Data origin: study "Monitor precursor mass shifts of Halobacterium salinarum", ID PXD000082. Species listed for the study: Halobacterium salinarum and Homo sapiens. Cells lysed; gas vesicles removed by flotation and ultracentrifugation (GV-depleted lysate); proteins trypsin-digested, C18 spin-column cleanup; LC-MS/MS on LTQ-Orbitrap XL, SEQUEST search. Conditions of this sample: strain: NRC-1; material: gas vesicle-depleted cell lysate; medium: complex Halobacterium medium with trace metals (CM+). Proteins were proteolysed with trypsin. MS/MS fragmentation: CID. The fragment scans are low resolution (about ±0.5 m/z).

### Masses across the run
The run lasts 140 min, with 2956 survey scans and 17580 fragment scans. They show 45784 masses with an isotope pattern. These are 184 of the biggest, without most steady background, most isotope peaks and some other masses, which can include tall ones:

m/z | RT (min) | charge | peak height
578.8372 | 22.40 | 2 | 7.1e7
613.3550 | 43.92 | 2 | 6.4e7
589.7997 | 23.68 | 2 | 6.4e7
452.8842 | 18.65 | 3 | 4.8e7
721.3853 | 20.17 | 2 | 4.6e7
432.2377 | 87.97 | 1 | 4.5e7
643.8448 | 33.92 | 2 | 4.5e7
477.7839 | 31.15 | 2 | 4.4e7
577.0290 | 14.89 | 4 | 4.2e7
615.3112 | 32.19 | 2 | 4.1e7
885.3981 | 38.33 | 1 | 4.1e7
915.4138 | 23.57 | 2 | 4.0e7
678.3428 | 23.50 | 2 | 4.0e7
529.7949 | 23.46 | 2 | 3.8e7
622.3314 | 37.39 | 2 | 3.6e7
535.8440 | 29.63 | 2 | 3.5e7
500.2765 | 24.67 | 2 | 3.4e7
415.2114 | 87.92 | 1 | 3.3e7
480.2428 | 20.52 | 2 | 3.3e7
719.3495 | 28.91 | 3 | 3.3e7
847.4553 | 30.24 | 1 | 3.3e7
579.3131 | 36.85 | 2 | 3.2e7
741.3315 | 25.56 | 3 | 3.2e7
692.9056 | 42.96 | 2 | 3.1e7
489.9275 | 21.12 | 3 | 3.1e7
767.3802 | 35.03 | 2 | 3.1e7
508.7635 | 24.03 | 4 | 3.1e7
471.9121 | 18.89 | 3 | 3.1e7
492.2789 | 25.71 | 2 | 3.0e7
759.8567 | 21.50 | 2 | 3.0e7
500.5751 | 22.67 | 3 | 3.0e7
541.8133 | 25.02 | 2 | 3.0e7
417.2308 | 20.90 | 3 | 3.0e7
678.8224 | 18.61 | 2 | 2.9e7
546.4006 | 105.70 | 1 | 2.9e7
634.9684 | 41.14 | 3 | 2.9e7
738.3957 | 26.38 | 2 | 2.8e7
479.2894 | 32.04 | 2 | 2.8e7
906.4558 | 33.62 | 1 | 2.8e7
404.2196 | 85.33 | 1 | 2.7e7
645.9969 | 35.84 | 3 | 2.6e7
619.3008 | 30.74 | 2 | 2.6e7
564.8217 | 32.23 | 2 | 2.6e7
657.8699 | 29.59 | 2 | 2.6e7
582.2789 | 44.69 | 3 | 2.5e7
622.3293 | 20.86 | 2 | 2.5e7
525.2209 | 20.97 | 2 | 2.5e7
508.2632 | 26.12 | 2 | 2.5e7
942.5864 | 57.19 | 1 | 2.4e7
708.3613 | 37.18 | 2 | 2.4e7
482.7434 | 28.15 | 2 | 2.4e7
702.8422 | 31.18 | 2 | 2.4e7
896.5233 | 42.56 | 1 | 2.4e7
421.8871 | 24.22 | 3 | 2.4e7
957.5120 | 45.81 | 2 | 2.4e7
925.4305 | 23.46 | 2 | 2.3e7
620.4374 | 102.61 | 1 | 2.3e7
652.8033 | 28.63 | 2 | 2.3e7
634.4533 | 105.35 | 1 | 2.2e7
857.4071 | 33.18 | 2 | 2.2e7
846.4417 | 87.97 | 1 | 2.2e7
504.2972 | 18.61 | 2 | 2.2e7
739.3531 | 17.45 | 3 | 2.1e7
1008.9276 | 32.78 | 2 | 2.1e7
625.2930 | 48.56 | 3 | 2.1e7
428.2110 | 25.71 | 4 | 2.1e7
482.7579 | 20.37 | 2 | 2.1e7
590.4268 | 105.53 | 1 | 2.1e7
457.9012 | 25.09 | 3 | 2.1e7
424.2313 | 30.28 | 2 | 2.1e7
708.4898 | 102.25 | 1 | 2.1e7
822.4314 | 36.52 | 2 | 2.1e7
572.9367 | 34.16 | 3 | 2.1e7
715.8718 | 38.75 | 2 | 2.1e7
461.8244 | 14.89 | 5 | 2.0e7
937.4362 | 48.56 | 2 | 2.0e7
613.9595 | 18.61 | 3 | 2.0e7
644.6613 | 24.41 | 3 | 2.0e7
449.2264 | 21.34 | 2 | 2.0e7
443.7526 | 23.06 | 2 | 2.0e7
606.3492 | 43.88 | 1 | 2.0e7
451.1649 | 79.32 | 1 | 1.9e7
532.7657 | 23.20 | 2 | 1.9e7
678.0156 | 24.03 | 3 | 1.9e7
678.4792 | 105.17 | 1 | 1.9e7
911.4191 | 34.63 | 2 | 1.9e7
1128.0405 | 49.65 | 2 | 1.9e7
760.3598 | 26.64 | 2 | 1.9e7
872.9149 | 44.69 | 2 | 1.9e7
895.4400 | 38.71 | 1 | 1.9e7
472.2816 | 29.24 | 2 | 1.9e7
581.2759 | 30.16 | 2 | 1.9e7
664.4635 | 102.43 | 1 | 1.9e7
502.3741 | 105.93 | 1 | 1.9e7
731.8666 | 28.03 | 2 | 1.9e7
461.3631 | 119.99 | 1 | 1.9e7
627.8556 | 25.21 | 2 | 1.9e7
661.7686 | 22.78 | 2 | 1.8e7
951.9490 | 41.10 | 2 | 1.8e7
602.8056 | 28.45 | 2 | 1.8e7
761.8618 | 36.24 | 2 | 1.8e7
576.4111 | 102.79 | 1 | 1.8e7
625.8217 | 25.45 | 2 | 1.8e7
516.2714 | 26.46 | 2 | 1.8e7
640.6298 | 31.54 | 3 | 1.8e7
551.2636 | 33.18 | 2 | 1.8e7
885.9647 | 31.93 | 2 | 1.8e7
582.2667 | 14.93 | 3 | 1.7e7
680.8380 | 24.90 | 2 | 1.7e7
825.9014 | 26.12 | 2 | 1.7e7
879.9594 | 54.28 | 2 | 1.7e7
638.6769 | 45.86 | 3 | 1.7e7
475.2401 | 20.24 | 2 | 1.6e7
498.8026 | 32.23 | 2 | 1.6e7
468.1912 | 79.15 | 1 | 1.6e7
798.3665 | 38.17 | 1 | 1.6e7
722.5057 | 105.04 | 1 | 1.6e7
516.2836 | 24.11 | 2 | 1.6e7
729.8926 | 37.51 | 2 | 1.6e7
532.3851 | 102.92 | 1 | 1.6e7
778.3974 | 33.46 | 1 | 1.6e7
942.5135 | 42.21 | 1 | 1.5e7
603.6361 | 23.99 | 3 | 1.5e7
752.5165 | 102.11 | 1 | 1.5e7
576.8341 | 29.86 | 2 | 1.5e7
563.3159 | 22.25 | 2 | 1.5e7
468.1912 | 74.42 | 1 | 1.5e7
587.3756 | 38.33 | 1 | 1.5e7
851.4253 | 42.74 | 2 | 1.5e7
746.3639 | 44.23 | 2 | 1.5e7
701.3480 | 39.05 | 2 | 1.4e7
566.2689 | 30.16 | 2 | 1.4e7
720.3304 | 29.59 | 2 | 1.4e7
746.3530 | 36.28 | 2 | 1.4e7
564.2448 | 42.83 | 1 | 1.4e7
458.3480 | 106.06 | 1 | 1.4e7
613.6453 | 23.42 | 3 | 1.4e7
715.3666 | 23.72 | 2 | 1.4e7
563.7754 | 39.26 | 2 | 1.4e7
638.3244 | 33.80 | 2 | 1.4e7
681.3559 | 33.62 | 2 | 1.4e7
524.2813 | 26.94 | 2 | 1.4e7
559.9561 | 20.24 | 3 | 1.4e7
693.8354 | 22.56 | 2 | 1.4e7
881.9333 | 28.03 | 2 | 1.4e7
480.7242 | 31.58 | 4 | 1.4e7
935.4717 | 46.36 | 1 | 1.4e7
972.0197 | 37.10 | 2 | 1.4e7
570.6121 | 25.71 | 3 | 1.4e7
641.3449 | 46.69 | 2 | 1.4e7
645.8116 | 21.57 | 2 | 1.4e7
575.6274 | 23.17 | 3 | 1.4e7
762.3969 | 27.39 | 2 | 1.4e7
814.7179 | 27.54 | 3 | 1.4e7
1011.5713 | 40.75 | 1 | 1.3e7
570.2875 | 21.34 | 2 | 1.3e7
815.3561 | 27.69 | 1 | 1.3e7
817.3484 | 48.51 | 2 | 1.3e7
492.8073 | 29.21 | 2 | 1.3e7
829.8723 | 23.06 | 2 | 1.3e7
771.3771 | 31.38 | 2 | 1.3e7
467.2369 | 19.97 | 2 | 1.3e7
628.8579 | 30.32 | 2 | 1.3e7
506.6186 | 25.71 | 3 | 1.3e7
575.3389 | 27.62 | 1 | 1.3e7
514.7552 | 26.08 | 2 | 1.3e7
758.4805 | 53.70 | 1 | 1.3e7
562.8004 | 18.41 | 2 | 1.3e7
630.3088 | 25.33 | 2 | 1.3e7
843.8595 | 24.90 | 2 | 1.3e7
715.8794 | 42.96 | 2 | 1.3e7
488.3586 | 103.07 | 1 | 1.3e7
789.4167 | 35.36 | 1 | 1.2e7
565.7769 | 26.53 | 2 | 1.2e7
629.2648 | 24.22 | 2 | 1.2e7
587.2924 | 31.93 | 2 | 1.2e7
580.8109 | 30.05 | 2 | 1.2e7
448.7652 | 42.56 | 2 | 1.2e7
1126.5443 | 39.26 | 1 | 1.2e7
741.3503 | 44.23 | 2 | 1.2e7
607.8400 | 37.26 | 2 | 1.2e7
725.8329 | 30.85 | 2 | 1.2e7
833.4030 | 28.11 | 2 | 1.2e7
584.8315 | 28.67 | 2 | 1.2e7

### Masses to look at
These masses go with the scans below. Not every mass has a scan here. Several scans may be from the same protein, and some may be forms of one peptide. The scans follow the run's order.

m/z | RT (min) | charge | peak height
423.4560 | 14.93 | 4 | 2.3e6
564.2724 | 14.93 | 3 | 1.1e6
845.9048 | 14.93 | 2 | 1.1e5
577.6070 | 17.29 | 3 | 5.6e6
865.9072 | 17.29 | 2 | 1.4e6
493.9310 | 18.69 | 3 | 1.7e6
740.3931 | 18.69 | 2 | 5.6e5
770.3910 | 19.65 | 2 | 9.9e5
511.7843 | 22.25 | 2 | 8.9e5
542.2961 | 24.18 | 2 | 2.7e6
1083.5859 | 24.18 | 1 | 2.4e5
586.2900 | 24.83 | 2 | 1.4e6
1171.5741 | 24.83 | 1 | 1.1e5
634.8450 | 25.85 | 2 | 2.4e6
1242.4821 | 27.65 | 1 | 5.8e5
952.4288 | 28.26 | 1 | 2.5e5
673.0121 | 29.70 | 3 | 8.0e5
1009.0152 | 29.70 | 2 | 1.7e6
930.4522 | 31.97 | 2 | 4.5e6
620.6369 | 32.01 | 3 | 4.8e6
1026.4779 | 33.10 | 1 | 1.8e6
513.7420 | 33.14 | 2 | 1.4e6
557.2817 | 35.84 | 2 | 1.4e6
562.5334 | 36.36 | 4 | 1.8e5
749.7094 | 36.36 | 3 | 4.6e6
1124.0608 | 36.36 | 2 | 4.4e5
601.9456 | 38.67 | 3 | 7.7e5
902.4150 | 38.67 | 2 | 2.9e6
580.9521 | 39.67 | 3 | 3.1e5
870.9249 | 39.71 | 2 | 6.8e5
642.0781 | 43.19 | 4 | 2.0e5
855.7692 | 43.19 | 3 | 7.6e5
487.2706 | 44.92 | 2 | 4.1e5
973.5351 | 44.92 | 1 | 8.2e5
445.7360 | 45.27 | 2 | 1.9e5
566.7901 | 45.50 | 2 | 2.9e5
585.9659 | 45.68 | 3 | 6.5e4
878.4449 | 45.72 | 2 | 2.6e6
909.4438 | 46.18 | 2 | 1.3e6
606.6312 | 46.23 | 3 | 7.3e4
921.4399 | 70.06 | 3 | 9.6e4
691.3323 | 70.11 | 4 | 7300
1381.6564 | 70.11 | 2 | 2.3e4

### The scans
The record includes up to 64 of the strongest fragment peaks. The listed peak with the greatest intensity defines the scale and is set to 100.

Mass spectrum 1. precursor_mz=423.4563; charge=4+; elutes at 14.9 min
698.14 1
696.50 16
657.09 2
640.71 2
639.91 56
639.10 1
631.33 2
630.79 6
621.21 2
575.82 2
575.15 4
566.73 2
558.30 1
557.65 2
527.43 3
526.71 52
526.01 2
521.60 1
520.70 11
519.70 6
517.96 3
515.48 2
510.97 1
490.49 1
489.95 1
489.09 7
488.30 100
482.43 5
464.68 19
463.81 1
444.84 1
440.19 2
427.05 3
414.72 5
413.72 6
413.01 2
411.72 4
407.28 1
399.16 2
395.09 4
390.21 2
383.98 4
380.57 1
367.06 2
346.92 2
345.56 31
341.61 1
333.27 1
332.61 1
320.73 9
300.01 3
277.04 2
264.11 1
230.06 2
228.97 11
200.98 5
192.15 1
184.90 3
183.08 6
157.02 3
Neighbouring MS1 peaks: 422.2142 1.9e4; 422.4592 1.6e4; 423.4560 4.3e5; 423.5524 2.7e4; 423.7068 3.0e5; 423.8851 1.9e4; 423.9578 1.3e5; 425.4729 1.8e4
Hits:
* IDAIEDAHGEIHQDK, probability 99%
Fragment assignments: 527.43 -> y4; 320.73 -> y5^2; 413.72 -> y7^2; 345.56 -> y9^3; 639.91 -> y11^2; 696.50 -> y12^2; 464.68 -> y12^3; 488.30 -> y13^3; 228.97 -> b2; 520.70 -> y14-H2O^3; 526.71 -> b10^2 or y14^3

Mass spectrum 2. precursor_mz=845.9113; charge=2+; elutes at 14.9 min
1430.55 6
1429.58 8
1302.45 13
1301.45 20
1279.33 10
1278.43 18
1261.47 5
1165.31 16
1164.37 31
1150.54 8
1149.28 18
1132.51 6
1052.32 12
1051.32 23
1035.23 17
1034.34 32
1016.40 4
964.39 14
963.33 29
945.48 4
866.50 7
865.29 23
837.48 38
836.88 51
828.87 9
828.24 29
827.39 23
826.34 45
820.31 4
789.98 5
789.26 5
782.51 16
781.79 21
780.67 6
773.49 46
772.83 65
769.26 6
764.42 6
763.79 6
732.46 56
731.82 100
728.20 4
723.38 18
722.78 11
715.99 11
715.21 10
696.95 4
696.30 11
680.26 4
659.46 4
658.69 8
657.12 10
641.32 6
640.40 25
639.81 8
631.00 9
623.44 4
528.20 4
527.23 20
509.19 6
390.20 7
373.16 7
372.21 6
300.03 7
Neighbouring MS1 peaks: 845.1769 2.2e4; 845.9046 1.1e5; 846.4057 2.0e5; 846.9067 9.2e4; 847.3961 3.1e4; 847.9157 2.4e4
Same neutral mass as scan 1, in a different charge state and at about the same time. The peaks in common include scan 1's y4, y11^2 and y12^2.
Hits:
* IDAIEDAHGEIHQDK, probability 90%
Fragment assignments: 390.20 -> y3; 527.23 -> y4; 769.26 -> y6; 826.34 -> y7; 963.33 -> y8; 1034.34 -> y9; 1149.28 -> y10; 1278.43 -> y11; 639.81 -> y11^2; 696.30 -> y12^2; 731.82 -> y13^2; 789.26 -> y14^2; 300.03 -> b3; 657.12 -> b6; 728.20 -> b7; 865.29 -> b8; 1051.32 -> b10; 1164.37 -> b11; 1301.45 -> b12; 1429.58 -> b13; 715.21 -> b13^2; 772.83 -> b14^2; 373.16 -> y3-NH3; 1016.40 -> y9-H2O; 1132.51 -> y10-NH3; 1261.47 -> y11-NH3; 722.78 -> y13-H2O^2; 836.88 -> parent-H2O^2; 528.20 -> y4+i; 827.39 -> y7+i; 964.39 -> y8+i; 1035.23 -> y9+i; 1052.32 -> b10+i; 1165.31 -> b11+i; 1279.33 -> y11+i; 1302.45 -> b12+i; 1430.55 -> b13+i

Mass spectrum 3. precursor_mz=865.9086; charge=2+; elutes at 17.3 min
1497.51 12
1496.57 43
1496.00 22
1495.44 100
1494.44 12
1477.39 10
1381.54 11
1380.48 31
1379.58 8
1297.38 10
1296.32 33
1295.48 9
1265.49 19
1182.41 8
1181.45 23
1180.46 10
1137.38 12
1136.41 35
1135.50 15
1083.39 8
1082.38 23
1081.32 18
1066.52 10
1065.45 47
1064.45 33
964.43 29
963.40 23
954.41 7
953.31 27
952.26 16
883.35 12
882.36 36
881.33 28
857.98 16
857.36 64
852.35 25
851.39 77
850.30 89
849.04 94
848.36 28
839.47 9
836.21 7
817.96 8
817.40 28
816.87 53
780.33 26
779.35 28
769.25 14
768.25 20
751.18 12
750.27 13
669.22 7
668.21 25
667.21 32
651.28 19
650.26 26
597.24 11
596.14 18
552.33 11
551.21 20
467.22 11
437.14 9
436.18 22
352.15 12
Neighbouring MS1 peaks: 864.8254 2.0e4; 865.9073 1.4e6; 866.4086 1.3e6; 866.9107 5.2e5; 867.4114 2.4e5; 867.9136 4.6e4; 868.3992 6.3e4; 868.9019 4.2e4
Hits:
* VHDDEATIAEVDSTTK, probability 99%
Fragment assignments: 436.18 -> y4; 551.21 -> y5; 650.26 -> y6; 779.35 -> y7; 850.30 -> y8; 963.40 -> y9; 1064.45 -> y10; 1135.50 -> y11; 1379.58 -> y13; 816.87 -> y15^2; 352.15 -> b3; 467.22 -> b4; 596.14 -> b5; 667.21 -> b6; 768.25 -> b7; 881.33 -> b8; 952.26 -> b9; 1081.32 -> b10; 1180.46 -> b11; 1295.48 -> b12; 750.27 -> b7-H2O; 437.14 -> y4+i

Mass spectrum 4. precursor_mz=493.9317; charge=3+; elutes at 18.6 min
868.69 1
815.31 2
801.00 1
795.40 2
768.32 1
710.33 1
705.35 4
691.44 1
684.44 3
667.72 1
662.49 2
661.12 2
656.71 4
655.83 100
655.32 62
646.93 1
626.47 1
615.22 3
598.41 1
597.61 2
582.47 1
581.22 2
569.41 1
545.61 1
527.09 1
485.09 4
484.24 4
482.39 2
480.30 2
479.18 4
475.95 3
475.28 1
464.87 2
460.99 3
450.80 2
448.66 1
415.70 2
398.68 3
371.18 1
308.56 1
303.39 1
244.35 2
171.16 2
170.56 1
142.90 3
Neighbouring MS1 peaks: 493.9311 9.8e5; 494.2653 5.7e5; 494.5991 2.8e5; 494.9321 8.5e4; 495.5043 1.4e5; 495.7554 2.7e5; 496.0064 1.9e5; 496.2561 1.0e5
Hits:
* AVDNVSVDVTVHPK, probability 99%
Fragment assignments: 244.35 -> y2; 398.68 -> y7^2; 655.83 -> y12^2; 705.35 -> y13^2; 171.16 -> b2

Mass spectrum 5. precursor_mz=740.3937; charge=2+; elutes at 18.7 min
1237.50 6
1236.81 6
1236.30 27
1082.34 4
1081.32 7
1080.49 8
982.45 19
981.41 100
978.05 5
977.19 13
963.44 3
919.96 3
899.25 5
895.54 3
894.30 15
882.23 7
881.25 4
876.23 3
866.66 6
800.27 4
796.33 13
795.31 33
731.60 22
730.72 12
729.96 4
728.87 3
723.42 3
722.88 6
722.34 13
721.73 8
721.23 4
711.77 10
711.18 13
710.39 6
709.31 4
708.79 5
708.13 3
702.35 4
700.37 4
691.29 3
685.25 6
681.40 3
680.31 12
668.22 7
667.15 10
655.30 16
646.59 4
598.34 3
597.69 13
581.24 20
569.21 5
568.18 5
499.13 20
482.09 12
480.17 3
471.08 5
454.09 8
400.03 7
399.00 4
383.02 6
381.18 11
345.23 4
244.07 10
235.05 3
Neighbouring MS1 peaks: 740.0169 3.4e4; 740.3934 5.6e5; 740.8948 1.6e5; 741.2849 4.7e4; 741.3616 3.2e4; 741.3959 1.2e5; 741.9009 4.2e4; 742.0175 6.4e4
Hits:
* AVDNVSVDVTVHPK, probability 99%
Fragment assignments: 244.07 -> y2; 381.18 -> y3; 480.17 -> y4; 581.24 -> y5; 680.31 -> y6; 795.31 -> y7; 894.30 -> y8; 981.41 -> y9; 1080.49 -> y10; 597.69 -> y11^2; 655.30 -> y12^2; 400.03 -> b4; 499.13 -> b5; 685.25 -> b7; 800.27 -> b8; 899.25 -> b9; 963.44 -> y9-H2O; 383.02 -> b4-NH3; 482.09 -> b5-NH3; 568.18 -> b6-H2O; 569.21 -> b6-NH3; 881.25 -> b9-H2O; 882.23 -> b9-NH3; 471.08 -> a5; 667.15 -> b7-H2O or b13^2; 731.60 -> parent-H2O^2; 681.40 -> y6+i; 796.33 -> y7+i; 982.45 -> y9+i; 1081.32 -> y10+i

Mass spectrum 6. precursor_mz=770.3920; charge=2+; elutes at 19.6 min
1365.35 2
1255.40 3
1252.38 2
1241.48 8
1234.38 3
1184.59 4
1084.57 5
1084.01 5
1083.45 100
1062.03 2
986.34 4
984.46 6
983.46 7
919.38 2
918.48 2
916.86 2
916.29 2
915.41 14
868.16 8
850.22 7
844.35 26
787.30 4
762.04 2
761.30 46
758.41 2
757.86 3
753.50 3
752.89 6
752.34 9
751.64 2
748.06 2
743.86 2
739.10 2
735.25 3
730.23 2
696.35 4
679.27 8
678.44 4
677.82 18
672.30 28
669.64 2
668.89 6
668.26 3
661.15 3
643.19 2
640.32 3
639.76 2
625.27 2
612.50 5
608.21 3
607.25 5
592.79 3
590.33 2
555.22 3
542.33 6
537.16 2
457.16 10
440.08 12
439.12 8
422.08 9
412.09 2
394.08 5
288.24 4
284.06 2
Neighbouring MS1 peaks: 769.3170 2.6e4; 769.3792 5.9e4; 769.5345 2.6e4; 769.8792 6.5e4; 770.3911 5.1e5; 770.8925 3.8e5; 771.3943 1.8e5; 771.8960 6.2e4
Hits:
* ANLGTPAAGDPTGEIR, probability 99%
Fragment assignments: 288.24 -> y2; 672.30 -> y6; 787.30 -> y7; 844.35 -> y8; 915.41 -> y9; 986.34 -> y10; 1083.45 -> y11; 542.33 -> y11^2; 1184.59 -> y12; 592.79 -> y12^2; 1241.48 -> y13; 677.82 -> y14^2; 457.16 -> b5; 625.27 -> b7; 696.35 -> b8; 868.16 -> b10; 1252.38 -> b14; 439.12 -> b5-H2O; 440.08 -> b5-NH3; 537.16 -> b6-NH3; 607.25 -> b7-H2O; 679.27 -> b8-NH3; 735.25 -> b9-H2O; 668.26 -> a8; 761.30 -> parent-H2O^2; 916.29 -> y9+i

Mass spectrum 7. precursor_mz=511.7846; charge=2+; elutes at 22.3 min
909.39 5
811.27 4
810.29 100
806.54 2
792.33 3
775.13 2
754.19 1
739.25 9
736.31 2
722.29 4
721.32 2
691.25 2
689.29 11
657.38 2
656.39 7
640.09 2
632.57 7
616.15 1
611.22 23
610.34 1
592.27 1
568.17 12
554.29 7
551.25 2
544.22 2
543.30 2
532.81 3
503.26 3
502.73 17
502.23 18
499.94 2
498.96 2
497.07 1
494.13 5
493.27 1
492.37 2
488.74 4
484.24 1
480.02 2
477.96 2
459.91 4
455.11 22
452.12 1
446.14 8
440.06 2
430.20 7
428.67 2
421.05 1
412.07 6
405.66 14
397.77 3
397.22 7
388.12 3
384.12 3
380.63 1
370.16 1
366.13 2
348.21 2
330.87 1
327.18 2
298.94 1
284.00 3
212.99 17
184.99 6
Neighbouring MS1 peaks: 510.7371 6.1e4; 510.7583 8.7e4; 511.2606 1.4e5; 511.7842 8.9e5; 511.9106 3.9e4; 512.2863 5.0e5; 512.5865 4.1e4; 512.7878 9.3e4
Hits:
* IVAQGVADHL, probability 99%
Fragment assignments: 455.11 -> y4; 554.29 -> y5; 611.22 -> y6; 739.25 -> y7; 810.29 -> y8; 405.66 -> y8^2; 909.39 -> y9; 212.99 -> b2; 284.00 -> b3; 412.07 -> b4; 568.17 -> b6; 366.13 -> y3-H2O; 722.29 -> y7-NH3; 792.33 -> y8-H2O; 184.99 -> a2; 502.73 -> parent-H2O^2; 811.27 -> y8+i

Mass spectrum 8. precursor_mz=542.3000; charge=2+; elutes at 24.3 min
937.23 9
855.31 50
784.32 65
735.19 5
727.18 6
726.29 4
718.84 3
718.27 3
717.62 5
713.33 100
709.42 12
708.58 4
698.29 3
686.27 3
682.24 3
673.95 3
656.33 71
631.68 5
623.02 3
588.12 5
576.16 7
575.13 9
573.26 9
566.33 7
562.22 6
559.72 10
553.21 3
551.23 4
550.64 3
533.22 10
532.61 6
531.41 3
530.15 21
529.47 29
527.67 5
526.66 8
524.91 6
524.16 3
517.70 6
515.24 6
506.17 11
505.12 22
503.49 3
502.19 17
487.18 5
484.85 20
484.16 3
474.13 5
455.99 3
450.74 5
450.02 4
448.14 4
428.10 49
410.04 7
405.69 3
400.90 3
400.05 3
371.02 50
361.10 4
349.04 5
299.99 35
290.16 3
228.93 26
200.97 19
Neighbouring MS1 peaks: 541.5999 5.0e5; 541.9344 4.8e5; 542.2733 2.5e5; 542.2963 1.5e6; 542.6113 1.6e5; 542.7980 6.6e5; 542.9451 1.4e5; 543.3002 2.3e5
Hits:
* DLAAGPPIAMK, probability 90%
Fragment assignments: 349.04 -> y3; 656.33 -> y6; 713.33 -> y7; 784.32 -> y8; 855.31 -> y9; 484.85 -> y10^2; 228.93 -> b2; 299.99 -> b3; 371.02 -> b4; 428.10 -> b5; 735.19 -> b8; 937.23 -> b10; 410.04 -> b5-H2O; 200.97 -> a2; 533.22 -> parent-H2O^2

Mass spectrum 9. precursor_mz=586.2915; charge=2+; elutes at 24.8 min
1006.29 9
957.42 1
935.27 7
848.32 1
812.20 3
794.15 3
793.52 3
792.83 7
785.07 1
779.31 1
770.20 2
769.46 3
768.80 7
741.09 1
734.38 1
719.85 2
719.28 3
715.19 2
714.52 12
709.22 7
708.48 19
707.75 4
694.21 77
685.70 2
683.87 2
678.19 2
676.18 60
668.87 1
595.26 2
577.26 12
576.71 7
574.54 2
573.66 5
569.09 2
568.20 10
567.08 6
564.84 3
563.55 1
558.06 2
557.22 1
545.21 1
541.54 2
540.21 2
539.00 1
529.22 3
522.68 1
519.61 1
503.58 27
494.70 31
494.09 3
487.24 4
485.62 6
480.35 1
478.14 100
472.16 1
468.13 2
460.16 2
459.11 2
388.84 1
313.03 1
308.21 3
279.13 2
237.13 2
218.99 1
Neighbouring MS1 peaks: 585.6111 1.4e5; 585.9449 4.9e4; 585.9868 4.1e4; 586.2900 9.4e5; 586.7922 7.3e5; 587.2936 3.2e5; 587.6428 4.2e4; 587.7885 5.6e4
Hits:
* DAHVATVPGSAF, probability 99%
Fragment assignments: 478.14 -> y5; 678.19 -> y7; 494.09 -> b5; 595.26 -> b6; 694.21 -> b7; 935.27 -> b10; 1006.29 -> b11; 503.58 -> b11^2; 676.18 -> b7-H2O; 494.70 -> b11-H2O^2; 567.08 -> a6

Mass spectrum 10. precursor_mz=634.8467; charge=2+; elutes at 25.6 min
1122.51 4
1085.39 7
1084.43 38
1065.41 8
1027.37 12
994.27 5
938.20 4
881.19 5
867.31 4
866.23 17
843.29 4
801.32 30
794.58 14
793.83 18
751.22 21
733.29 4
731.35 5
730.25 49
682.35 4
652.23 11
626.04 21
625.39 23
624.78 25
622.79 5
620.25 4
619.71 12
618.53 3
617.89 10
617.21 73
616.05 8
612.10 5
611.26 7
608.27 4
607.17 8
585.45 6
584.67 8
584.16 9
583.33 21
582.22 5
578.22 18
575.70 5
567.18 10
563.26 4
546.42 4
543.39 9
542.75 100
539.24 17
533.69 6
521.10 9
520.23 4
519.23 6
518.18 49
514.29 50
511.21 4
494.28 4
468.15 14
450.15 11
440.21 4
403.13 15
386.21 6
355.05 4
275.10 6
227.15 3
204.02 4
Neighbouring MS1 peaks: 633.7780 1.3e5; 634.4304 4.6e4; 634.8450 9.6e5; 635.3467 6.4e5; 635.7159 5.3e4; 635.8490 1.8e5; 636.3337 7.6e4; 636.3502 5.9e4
Hits:
* LAGPEALVDQAGK, probability 99%
Fragment assignments: 204.02 -> y2; 275.10 -> y3; 403.13 -> y4; 518.18 -> y5; 617.21 -> y6; 730.25 -> y7; 801.32 -> y8; 1027.37 -> y10; 514.29 -> y10^2; 1084.43 -> y11; 542.75 -> y11^2; 578.22 -> y12^2; 468.15 -> b5; 539.24 -> b6; 652.23 -> b7; 751.22 -> b8; 866.23 -> b9; 994.27 -> b10; 1065.41 -> b11; 1122.51 -> b12; 450.15 -> b5-H2O; 521.10 -> b6-H2O; 733.29 -> b8-H2O; 440.21 -> a5; 511.21 -> a6; 626.04 -> parent-H2O^2; 519.23 -> y5+i; 731.35 -> y7+i; 867.31 -> b9+i; 1085.39 -> y11+i

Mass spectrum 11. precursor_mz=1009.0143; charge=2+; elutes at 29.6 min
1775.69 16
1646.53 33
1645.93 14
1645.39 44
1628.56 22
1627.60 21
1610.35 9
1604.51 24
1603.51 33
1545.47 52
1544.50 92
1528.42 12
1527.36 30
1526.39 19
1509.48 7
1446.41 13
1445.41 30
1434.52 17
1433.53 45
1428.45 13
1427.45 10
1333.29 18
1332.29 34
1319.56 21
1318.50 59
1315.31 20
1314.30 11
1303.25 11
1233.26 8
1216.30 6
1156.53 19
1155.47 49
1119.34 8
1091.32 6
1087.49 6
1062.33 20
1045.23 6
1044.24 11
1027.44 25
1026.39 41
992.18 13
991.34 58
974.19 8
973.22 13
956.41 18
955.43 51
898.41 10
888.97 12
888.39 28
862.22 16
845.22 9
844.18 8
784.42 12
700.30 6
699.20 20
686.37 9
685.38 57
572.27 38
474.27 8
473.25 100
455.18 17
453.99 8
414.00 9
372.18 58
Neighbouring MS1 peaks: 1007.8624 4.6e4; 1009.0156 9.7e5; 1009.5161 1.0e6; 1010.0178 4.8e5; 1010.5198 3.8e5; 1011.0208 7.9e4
Hits:
* LQGDGLDYEAGNVIVTPGAK, probability 99%
Fragment assignments: 372.18 -> y4; 473.25 -> y5; 572.27 -> y6; 685.38 -> y7; 784.42 -> y8; 898.41 -> y9; 955.43 -> y10; 1026.39 -> y11; 1155.47 -> y12; 1318.50 -> y13; 1433.53 -> y14; 1603.51 -> y16; 1775.69 -> y18; 888.39 -> y18^2; 414.00 -> b4; 699.20 -> b7; 862.22 -> b8; 991.34 -> b9; 1062.33 -> b10; 1119.34 -> b11; 1233.26 -> b12; 1332.29 -> b13; 1445.41 -> b14; 1544.50 -> b15; 1645.39 -> b16; 455.18 -> y5-H2O; 453.99 -> b5-NH3; 844.18 -> b8-H2O; 845.22 -> b8-NH3; 973.22 -> b9-H2O; 1044.24 -> b10-H2O; 1216.30 -> b12-NH3; 1314.30 -> b13-H2O; 1315.31 -> b13-NH3; 1427.45 -> b14-H2O; 1428.45 -> b14-NH3; 1627.60 -> b16-H2O; 1091.32 -> a11; 474.27 -> y5+i; 686.37 -> y7+i; 700.30 -> b7+i; 956.41 -> y10+i; 992.18 -> b9+i; 1027.44 -> y11+i; 1156.53 -> y12+i; 1319.56 -> y13+i; 1333.29 -> b13+i; 1434.52 -> y14+i; 1446.41 -> b14+i; 1545.47 -> b15+i; 1604.51 -> y16+i; 1628.56 -> b16-H2O+i

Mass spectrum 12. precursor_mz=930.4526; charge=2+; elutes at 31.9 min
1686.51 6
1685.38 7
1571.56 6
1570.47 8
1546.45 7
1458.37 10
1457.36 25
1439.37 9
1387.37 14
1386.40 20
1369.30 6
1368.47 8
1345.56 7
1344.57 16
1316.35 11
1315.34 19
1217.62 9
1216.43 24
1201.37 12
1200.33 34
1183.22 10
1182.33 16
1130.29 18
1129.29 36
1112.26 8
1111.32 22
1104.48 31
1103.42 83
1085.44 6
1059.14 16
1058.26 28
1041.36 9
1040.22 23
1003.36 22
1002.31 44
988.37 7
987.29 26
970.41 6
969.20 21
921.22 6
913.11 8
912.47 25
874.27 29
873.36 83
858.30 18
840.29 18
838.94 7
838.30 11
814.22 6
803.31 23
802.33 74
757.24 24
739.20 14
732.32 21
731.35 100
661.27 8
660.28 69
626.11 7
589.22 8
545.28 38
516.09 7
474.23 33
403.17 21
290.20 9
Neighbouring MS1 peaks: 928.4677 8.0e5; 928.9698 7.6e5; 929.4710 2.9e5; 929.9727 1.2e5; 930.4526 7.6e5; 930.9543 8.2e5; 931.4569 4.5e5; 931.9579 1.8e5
Hits:
* LAESDQLTEAAADAALDR, probability 99%
Fragment assignments: 290.20 -> y2; 403.17 -> y3; 474.23 -> y4; 545.28 -> y5; 660.28 -> y6; 731.35 -> y7; 802.33 -> y8; 873.36 -> y9; 1002.31 -> y10; 1103.42 -> y11; 1216.43 -> y12; 1344.57 -> y13; 1546.45 -> y15; 838.30 -> y16^2; 516.09 -> b5; 757.24 -> b7; 858.30 -> b8; 987.29 -> b9; 1058.26 -> b10; 1129.29 -> b11; 1200.33 -> b12; 1315.34 -> b13; 1386.40 -> b14; 1457.36 -> b15; 1570.47 -> b16; 1085.44 -> y11-H2O; 626.11 -> b6-H2O; 739.20 -> b7-H2O; 840.29 -> b8-H2O; 969.20 -> b9-H2O; 1111.32 -> b11-H2O; 1182.33 -> b12-H2O; 1368.47 -> b14-H2O; 921.22 -> parent-H2O^2; 661.27 -> y6+i; 732.32 -> y7+i; 803.31 -> y8+i; 874.27 -> y9+i; 988.37 -> b9+i; 1003.36 -> y10+i; 1059.14 -> b10+i; 1104.48 -> y11+i; 1112.26 -> b11-H2O+i; 1130.29 -> b11+i; 1183.22 -> b12-H2O+i; 1201.37 -> b12+i; 1217.62 -> y12+i; 1316.35 -> b13+i; 1345.56 -> y13+i; 1369.30 -> b14-H2O+i; 1387.37 -> b14+i; 1458.37 -> b15+i; 1571.56 -> b16+i

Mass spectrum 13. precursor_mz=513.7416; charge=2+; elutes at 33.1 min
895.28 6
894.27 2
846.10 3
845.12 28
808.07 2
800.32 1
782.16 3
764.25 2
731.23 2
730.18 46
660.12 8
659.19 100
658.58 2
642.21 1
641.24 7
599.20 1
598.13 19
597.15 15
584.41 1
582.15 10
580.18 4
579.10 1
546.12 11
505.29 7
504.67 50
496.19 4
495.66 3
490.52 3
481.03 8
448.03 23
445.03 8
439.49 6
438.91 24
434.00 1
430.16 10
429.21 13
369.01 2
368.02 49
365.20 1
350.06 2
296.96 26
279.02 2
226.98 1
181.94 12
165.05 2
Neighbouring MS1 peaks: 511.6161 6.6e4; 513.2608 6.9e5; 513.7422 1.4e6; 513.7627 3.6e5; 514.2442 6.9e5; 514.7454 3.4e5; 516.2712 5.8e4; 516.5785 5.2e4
Hits:
* FAPETLADY, probability 99%
Fragment assignments: 181.94 -> y1; 296.96 -> y2; 368.02 -> y3; 481.03 -> y4; 582.15 -> y5; 445.03 -> b4; 546.12 -> b5; 659.19 -> b6; 730.18 -> b7; 279.02 -> y2-H2O; 350.06 -> y3-H2O; 641.24 -> b6-H2O; 504.67 -> parent-H2O^2; 369.01 -> y3+i; 660.12 -> b6+i; 731.23 -> b7+i

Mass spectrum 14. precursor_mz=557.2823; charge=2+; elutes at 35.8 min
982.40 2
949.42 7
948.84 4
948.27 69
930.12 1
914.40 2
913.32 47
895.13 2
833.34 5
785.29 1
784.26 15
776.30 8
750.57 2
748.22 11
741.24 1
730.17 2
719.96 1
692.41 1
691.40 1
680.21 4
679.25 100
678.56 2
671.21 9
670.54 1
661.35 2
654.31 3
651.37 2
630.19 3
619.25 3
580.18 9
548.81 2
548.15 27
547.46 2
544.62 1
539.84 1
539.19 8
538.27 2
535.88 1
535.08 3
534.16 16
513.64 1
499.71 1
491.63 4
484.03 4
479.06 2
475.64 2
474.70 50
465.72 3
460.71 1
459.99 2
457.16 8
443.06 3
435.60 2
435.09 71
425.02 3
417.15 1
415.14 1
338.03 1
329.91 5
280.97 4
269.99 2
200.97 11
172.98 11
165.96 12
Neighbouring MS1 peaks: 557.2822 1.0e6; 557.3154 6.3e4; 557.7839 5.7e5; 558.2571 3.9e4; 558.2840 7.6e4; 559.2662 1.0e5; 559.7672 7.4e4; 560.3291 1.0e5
Hits:
* SLELHVPGDF, probability 99%
Fragment assignments: 165.96 -> y1; 280.97 -> y2; 338.03 -> y3; 435.09 -> y4; 534.16 -> y5; 671.21 -> y6; 784.26 -> y7; 913.32 -> y8; 457.16 -> y8^2; 200.97 -> b2; 329.91 -> b3; 443.06 -> b4; 580.18 -> b5; 679.25 -> b6; 776.30 -> b7; 833.34 -> b8; 948.27 -> b9; 474.70 -> b9^2; 425.02 -> b4-H2O; 172.98 -> a2; 748.22 -> a7; 548.15 -> parent-H2O^2; 535.08 -> y5+i; 680.21 -> b6+i; 785.29 -> y7+i; 914.40 -> y8+i

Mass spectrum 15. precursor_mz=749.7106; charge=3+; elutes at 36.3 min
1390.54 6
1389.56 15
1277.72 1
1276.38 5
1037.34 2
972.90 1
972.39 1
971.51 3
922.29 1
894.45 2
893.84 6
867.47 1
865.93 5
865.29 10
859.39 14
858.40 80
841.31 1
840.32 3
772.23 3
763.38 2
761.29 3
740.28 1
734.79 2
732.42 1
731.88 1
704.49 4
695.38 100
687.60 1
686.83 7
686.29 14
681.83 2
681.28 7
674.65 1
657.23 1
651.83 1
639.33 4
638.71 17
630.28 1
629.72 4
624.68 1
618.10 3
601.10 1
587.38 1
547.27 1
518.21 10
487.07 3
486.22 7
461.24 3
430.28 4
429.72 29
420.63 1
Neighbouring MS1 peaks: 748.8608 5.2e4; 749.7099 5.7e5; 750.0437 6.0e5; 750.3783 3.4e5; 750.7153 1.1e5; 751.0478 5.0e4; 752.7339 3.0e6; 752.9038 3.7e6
Hits:
* SELGQPEHDLGLLPGWGGTQR, probability 90%
Fragment assignments: 461.24 -> y4; 518.21 -> y5; 704.49 -> y6; 761.29 -> y7; 858.40 -> y8; 429.72 -> y8^2; 971.51 -> y9; 486.22 -> y9^2; 638.71 -> b12^2; 1389.56 -> b13; 695.38 -> b13^2; 772.23 -> b15^2; 865.29 -> b16^2; 893.84 -> b17^2; 840.32 -> y8-H2O; 629.72 -> b12-H2O^2; 686.29 -> y6-H2O or b13-H2O^2; 841.31 -> y8-H2O+i; 859.39 -> y8+i; 972.39 -> y9+i; 1390.54 -> b13+i

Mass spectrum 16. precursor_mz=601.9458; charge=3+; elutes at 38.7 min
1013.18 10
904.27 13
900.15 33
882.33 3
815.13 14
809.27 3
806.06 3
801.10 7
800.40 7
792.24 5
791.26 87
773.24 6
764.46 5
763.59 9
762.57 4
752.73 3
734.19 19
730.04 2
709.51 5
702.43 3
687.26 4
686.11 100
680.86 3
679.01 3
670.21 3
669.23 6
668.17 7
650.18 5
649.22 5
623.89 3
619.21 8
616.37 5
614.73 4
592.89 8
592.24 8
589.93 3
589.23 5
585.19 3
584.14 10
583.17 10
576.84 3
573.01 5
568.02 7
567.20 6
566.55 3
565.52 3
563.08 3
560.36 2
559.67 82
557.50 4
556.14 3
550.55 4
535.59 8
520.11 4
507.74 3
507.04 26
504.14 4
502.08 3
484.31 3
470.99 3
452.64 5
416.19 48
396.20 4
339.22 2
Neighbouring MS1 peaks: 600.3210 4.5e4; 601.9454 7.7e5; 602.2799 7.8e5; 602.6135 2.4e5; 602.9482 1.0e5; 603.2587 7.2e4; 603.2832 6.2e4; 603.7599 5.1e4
Hits:
* ADLSDAIDVLGDDDDVR, probability 99%
Fragment assignments: 504.14 -> y4; 619.21 -> y5; 734.19 -> y6; 791.26 -> y7; 904.27 -> y8; 559.67 -> y10^2; 752.73 -> y14^2; 809.27 -> y15^2; 573.01 -> b6; 686.11 -> b7; 900.15 -> b9; 1013.18 -> b10; 507.04 -> b10^2; 815.13 -> b16^2; 584.14 -> b12-H2O^2; 687.26 -> b7+i; 792.24 -> y7+i

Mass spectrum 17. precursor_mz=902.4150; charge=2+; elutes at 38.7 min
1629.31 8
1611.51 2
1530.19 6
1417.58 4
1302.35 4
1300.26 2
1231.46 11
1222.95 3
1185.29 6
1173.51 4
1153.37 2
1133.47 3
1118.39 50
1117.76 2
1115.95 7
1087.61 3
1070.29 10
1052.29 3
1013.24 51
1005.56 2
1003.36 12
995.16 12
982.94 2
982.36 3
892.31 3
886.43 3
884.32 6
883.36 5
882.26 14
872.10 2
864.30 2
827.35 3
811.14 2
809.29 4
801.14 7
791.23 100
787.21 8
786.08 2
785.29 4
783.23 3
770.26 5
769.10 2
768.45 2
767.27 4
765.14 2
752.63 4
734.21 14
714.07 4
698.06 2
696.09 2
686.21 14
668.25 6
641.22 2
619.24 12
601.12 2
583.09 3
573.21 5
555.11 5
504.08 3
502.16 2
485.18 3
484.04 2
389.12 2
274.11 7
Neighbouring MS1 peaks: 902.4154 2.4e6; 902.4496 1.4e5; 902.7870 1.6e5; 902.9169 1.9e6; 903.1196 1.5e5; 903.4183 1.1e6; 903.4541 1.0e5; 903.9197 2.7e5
The same neutral mass as scan 16, in a different charge state and at about the same time. Shared peaks include scan 16's b7, b10, y4, y5, y6, y7, y14^2 and y15^2.
Hits:
* ADLSDAIDVLGDDDDVR, probability 99%
Fragment assignments: 274.11 -> y2; 389.12 -> y3; 504.08 -> y4; 619.24 -> y5; 734.21 -> y6; 791.23 -> y7; 1003.36 -> y9; 1118.39 -> y10; 1231.46 -> y11; 1302.35 -> y12; 1417.58 -> y13; 752.63 -> y14^2; 809.29 -> y15^2; 573.21 -> b6; 686.21 -> b7; 801.14 -> b8; 1013.24 -> b10; 1070.29 -> b11; 1185.29 -> b12; 601.12 -> y5-H2O; 484.04 -> b5-H2O; 555.11 -> b6-H2O; 668.25 -> b7-H2O; 783.23 -> b8-H2O; 882.26 -> b9-H2O; 995.16 -> b10-H2O; 1052.29 -> b11-H2O; 1611.51 -> b16-H2O; 883.36 -> b9-H2O+i

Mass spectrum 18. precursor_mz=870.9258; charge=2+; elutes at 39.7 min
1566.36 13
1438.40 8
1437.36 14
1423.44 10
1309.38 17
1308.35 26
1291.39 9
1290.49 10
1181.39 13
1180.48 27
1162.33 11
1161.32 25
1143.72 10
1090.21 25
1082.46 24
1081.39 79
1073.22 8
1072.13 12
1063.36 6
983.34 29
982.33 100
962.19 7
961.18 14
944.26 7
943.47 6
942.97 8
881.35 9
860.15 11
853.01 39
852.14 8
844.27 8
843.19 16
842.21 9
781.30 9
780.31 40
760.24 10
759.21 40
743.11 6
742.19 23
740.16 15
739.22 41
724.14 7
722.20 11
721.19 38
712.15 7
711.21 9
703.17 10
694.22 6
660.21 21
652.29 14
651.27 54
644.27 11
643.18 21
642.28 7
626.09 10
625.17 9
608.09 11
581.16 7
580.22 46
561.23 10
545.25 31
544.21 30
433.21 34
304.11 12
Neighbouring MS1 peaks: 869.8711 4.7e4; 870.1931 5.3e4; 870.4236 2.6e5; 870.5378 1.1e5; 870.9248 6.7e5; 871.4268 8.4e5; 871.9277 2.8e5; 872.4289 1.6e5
Hits:
* GFINEVVTTEAFEER, probability 99%
Fragment assignments: 304.11 -> y2; 433.21 -> y3; 580.22 -> y4; 651.27 -> y5; 780.31 -> y6; 881.35 -> y7; 982.33 -> y8; 1081.39 -> y9; 1180.48 -> y10; 1423.44 -> y12; 561.23 -> b5; 660.21 -> b6; 759.21 -> b7; 860.15 -> b8; 961.18 -> b9; 1090.21 -> b10; 1161.32 -> b11; 1308.35 -> b12; 1437.36 -> b13; 1063.36 -> y9-H2O; 544.21 -> b5-NH3; 642.28 -> b6-H2O; 643.18 -> b6-NH3; 742.19 -> b7-NH3; 843.19 -> b8-NH3; 943.47 -> b9-H2O; 944.26 -> b9-NH3; 1290.49 -> b12-H2O; 842.21 -> b8-H2O or y14^2; 581.16 -> y4+i; 644.27 -> b6-NH3+i; 652.29 -> y5+i; 743.11 -> b7-NH3+i; 760.24 -> b7+i; 781.30 -> y6+i; 844.27 -> b8-NH3+i; 962.19 -> b9+i; 983.34 -> y8+i; 1082.46 -> y9+i; 1162.33 -> b11+i; 1181.39 -> y10+i; 1291.39 -> b12-H2O+i; 1438.40 -> b13+i

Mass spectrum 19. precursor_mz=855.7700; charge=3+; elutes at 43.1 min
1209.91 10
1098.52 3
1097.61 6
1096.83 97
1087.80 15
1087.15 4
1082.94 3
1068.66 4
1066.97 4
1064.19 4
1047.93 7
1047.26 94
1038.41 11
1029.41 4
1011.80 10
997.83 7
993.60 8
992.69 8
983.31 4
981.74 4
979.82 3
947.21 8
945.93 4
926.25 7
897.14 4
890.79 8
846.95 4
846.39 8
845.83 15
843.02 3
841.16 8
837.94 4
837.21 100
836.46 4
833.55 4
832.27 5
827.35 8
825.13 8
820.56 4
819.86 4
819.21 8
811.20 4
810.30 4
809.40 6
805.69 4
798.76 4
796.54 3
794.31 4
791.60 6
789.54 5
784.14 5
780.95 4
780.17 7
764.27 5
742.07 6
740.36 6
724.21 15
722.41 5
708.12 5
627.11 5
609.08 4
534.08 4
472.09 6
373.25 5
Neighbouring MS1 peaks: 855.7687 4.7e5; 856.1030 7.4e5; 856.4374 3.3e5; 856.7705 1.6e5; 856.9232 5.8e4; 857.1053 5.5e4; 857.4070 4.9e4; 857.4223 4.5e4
Hits:
* ISTHVEVSDAVDDVDVVIEAVPEK, probability 99%
Fragment assignments: 373.25 -> y3; 1064.19 -> y20^2; 890.79 -> b17^2; 947.21 -> b18^2; 1011.80 -> b19^2; 1047.26 -> b20^2; 1096.83 -> b21^2; 1209.91 -> b23^2; 1038.41 -> b20-H2O^2

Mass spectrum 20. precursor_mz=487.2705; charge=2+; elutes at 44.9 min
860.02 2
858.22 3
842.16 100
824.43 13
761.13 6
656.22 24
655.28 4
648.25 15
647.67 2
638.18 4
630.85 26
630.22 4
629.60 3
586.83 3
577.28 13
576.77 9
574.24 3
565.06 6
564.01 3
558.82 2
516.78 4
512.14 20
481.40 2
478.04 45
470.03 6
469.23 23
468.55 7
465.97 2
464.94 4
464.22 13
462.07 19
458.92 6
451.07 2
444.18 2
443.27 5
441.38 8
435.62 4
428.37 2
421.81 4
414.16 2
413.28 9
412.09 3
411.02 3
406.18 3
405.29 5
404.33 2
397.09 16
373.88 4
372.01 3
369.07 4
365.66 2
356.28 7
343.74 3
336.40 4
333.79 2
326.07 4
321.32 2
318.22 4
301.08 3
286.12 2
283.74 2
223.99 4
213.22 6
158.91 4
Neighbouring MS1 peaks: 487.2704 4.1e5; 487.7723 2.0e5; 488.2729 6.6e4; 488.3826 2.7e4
Hits:
* IVLADGSWL, probability 99%
Fragment assignments: 318.22 -> y2; 462.07 -> y4; 577.28 -> y5; 648.25 -> y6; 326.07 -> b3; 397.09 -> b4; 512.14 -> b5; 656.22 -> b7; 842.16 -> b8; 630.22 -> y6-H2O; 638.18 -> b7-H2O; 824.43 -> b8-H2O; 478.04 -> parent-H2O^2; 158.91 -> immonium W

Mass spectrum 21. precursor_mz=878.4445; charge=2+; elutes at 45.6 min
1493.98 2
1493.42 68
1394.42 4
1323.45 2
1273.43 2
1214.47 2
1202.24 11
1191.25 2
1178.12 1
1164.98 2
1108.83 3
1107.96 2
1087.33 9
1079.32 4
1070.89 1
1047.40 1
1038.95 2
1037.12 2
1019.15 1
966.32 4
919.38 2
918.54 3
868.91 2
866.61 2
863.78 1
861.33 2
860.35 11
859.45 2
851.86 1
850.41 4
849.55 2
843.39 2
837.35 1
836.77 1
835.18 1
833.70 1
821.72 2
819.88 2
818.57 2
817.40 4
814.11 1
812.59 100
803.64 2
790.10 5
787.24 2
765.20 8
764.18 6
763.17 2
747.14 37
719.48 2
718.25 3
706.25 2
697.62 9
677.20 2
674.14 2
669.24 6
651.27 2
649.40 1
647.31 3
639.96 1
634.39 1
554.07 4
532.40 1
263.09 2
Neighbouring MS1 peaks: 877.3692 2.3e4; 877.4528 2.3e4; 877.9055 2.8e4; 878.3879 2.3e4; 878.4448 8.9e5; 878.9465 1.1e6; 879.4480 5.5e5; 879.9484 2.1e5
Hits:
* LVGGGVADPAEIDEAVML, probability 90%
Fragment assignments: 677.20 -> y6; 790.10 -> y7; 1087.33 -> y10; 1202.24 -> y11; 1273.43 -> y12; 554.07 -> b7; 669.24 -> b8; 966.32 -> b11; 1079.32 -> b12; 1323.45 -> b14; 1394.42 -> b15; 1493.42 -> b16

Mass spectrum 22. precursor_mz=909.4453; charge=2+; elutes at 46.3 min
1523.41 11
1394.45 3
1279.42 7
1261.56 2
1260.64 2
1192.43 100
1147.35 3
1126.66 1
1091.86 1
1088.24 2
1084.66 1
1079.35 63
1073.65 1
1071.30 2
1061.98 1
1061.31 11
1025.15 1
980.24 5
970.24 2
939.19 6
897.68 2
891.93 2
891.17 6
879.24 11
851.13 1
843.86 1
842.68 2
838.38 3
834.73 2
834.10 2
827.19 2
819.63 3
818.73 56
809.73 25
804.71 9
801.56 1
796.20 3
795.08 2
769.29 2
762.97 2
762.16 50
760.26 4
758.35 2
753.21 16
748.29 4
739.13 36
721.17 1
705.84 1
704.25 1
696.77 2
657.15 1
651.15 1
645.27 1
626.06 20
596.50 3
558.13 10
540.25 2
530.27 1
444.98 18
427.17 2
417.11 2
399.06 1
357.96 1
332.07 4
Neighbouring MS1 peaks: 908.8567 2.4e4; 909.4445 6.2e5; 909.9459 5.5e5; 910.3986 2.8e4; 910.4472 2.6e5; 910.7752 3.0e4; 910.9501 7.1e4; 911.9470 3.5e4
Hits:
* DLAVDHDITVISDEIY, probability 99%
Fragment assignments: 626.06 -> y5; 739.13 -> y6; 838.38 -> y7; 939.19 -> y8; 879.24 -> b8; 980.24 -> b9; 1079.35 -> b10; 1192.43 -> b11; 1279.42 -> b12; 1394.45 -> b13; 1523.41 -> b14; 762.16 -> b14^2; 818.73 -> b15^2; 748.29 -> b7-H2O; 1061.31 -> b10-H2O; 753.21 -> b14-H2O^2; 809.73 -> b15-H2O^2

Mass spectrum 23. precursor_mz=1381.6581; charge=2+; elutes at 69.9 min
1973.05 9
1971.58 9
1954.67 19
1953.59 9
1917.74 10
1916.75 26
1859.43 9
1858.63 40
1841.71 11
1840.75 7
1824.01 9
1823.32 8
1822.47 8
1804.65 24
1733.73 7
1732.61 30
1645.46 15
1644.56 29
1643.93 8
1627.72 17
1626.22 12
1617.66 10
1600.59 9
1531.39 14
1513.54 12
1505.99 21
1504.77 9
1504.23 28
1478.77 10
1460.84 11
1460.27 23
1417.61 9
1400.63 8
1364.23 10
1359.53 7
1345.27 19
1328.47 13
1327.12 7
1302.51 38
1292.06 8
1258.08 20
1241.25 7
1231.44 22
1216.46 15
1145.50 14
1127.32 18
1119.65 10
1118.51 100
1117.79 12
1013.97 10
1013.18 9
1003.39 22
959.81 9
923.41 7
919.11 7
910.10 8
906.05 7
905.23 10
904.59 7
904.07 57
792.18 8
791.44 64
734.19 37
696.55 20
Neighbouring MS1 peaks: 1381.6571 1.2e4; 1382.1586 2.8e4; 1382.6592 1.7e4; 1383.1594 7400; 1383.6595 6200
Compared with scan 16, the neutral mass is about 958.49 Da heavier. The peaks in common include that scan's y6, y7 and y8. Shifted by that mass: that scan's b6 to 1531.39 (b15 here), b7 to 1644.56 (b16 here), b9 to 1858.63 (b18 here).
Hits:
* MNTISGELLADLSDAIDVLGDDDDVR, probability 99%
Fragment assignments: 734.19 -> y6; 791.44 -> y7; 904.07 -> y8; 1003.39 -> y9; 1118.51 -> y10; 1231.44 -> y11; 1302.51 -> y12; 1417.61 -> y13; 1504.77 -> y14; 1617.66 -> y15; 1732.61 -> y16; 1916.75 -> y18; 1145.50 -> b11; 1531.39 -> b15; 1644.56 -> b16; 1858.63 -> b18; 1400.63 -> y13-NH3; 1600.59 -> y15-NH3; 1013.18 -> b10-NH3; 1127.32 -> b11-H2O; 1241.25 -> b12-NH3; 1328.47 -> b13-NH3; 1513.54 -> b15-H2O; 1627.72 -> b16-NH3; 1840.75 -> b18-H2O; 1841.71 -> b18-NH3; 1954.67 -> b19-NH3; 1119.65 -> y10+i; 1645.46 -> b16+i; 1733.73 -> y16+i; 1859.43 -> b18+i; 1917.74 -> y18+i

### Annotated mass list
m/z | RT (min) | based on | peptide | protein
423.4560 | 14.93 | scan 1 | IDAIEDAHGEIHQDK | pmm
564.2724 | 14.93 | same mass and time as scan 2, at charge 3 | IDAIEDAHGEIHQDK | pmm
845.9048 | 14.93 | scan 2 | IDAIEDAHGEIHQDK | pmm
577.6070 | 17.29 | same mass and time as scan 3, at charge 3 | VHDDEATIAEVDSTTK | hbd2
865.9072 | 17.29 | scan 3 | VHDDEATIAEVDSTTK | hbd2
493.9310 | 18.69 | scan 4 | AVDNVSVDVTVHPK | UCP015877 family protein (Q9HSS9)
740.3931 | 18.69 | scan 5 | AVDNVSVDVTVHPK | UCP015877 family protein (Q9HSS9)
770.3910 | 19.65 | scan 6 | ANLGTPAAGDPTGEIR | pmm
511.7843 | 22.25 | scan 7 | IVAQGVADHL | pmm
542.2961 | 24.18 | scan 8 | DLAAGPPIAMK | hbd2
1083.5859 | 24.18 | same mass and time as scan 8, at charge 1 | DLAAGPPIAMK | hbd2
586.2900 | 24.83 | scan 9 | DAHVATVPGSAF | aspB2
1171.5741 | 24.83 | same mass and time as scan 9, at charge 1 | DAHVATVPGSAF | aspB2
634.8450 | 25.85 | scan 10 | LAGPEALVDQAGK | aspB2
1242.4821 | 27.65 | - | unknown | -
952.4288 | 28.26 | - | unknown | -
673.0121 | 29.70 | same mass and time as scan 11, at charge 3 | LQGDGLDYEAGNVIVTPGAK | aspB2
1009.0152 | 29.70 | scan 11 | LQGDGLDYEAGNVIVTPGAK | aspB2
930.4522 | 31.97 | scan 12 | LAESDQLTEAAADAALDR | hbd2
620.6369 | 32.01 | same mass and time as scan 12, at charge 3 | LAESDQLTEAAADAALDR | hbd2
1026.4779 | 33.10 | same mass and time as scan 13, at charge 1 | FAPETLADY | hbd2
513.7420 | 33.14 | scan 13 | FAPETLADY | hbd2
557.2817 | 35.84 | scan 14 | SLELHVPGDF | UCP015877 family protein (Q9HSS9)
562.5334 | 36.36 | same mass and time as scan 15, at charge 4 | SELGQPEHDLGLLPGWGGTQR | hbd2
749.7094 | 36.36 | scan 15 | SELGQPEHDLGLLPGWGGTQR | hbd2
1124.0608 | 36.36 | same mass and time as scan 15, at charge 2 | SELGQPEHDLGLLPGWGGTQR | hbd2
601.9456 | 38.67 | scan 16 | ADLSDAIDVLGDDDDVR | hbd2
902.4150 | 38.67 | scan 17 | ADLSDAIDVLGDDDDVR | hbd2
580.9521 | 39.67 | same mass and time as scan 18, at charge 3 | GFINEVVTTEAFEER | hbd2
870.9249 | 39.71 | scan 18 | GFINEVVTTEAFEER | hbd2
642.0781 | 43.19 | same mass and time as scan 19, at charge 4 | ISTHVEVSDAVDDVDVVIEAVPEK | hbd2
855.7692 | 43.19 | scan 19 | ISTHVEVSDAVDDVDVVIEAVPEK | hbd2
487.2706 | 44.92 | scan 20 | IVLADGSWL | pmm
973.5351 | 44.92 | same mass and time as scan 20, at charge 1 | IVLADGSWL | pmm
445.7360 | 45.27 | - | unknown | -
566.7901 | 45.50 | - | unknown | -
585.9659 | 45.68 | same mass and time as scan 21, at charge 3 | LVGGGVADPAEIDEAVML | hbd2
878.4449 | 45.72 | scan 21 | LVGGGVADPAEIDEAVML | hbd2
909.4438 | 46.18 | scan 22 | DLAVDHDITVISDEIY | aspB2
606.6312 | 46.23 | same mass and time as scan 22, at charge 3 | DLAVDHDITVISDEIY | aspB2
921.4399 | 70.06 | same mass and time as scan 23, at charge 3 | MNTISGELLADLSDAIDVLGDDDDVR | hbd2
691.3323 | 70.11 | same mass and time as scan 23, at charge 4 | MNTISGELLADLSDAIDVLGDDDDVR | hbd2
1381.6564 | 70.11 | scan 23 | MNTISGELLADLSDAIDVLGDDDDVR | hbd2

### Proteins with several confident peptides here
- Scans 1, 2, 6, 7 and 20: 4 peptides of Phosphoglucomutase/phospho-mannomutase (pmm, Q9HN30). These scans cover residues 26-35, 132-147, 356-370 and 411-419 of its 457 residues.
- Scans 3, 8, 12, 13, 15, 16, 17, 18, 19, 21 and 23: 10 peptides of enoyl-CoA hydratase (hbd2, Q9HQ61). These scans cover residues 56-97, 209-224, 319-336, 424-449, 528-548, 568-591 and 598-608 of its 659 residues.
- Scans 4, 5 and 14: 2 peptides of UCP015877 family protein (VNG_0094C, Q9HSS9). These scans cover residues 127-140 and 149-158 of its 221 residues.
- Scans 9, 10, 11 and 22: 4 peptides of Aminotransferase (aspB2, Q9HRM6). These scans cover residues 80-99, 190-205, 247-259 and 339-350 of its 380 residues.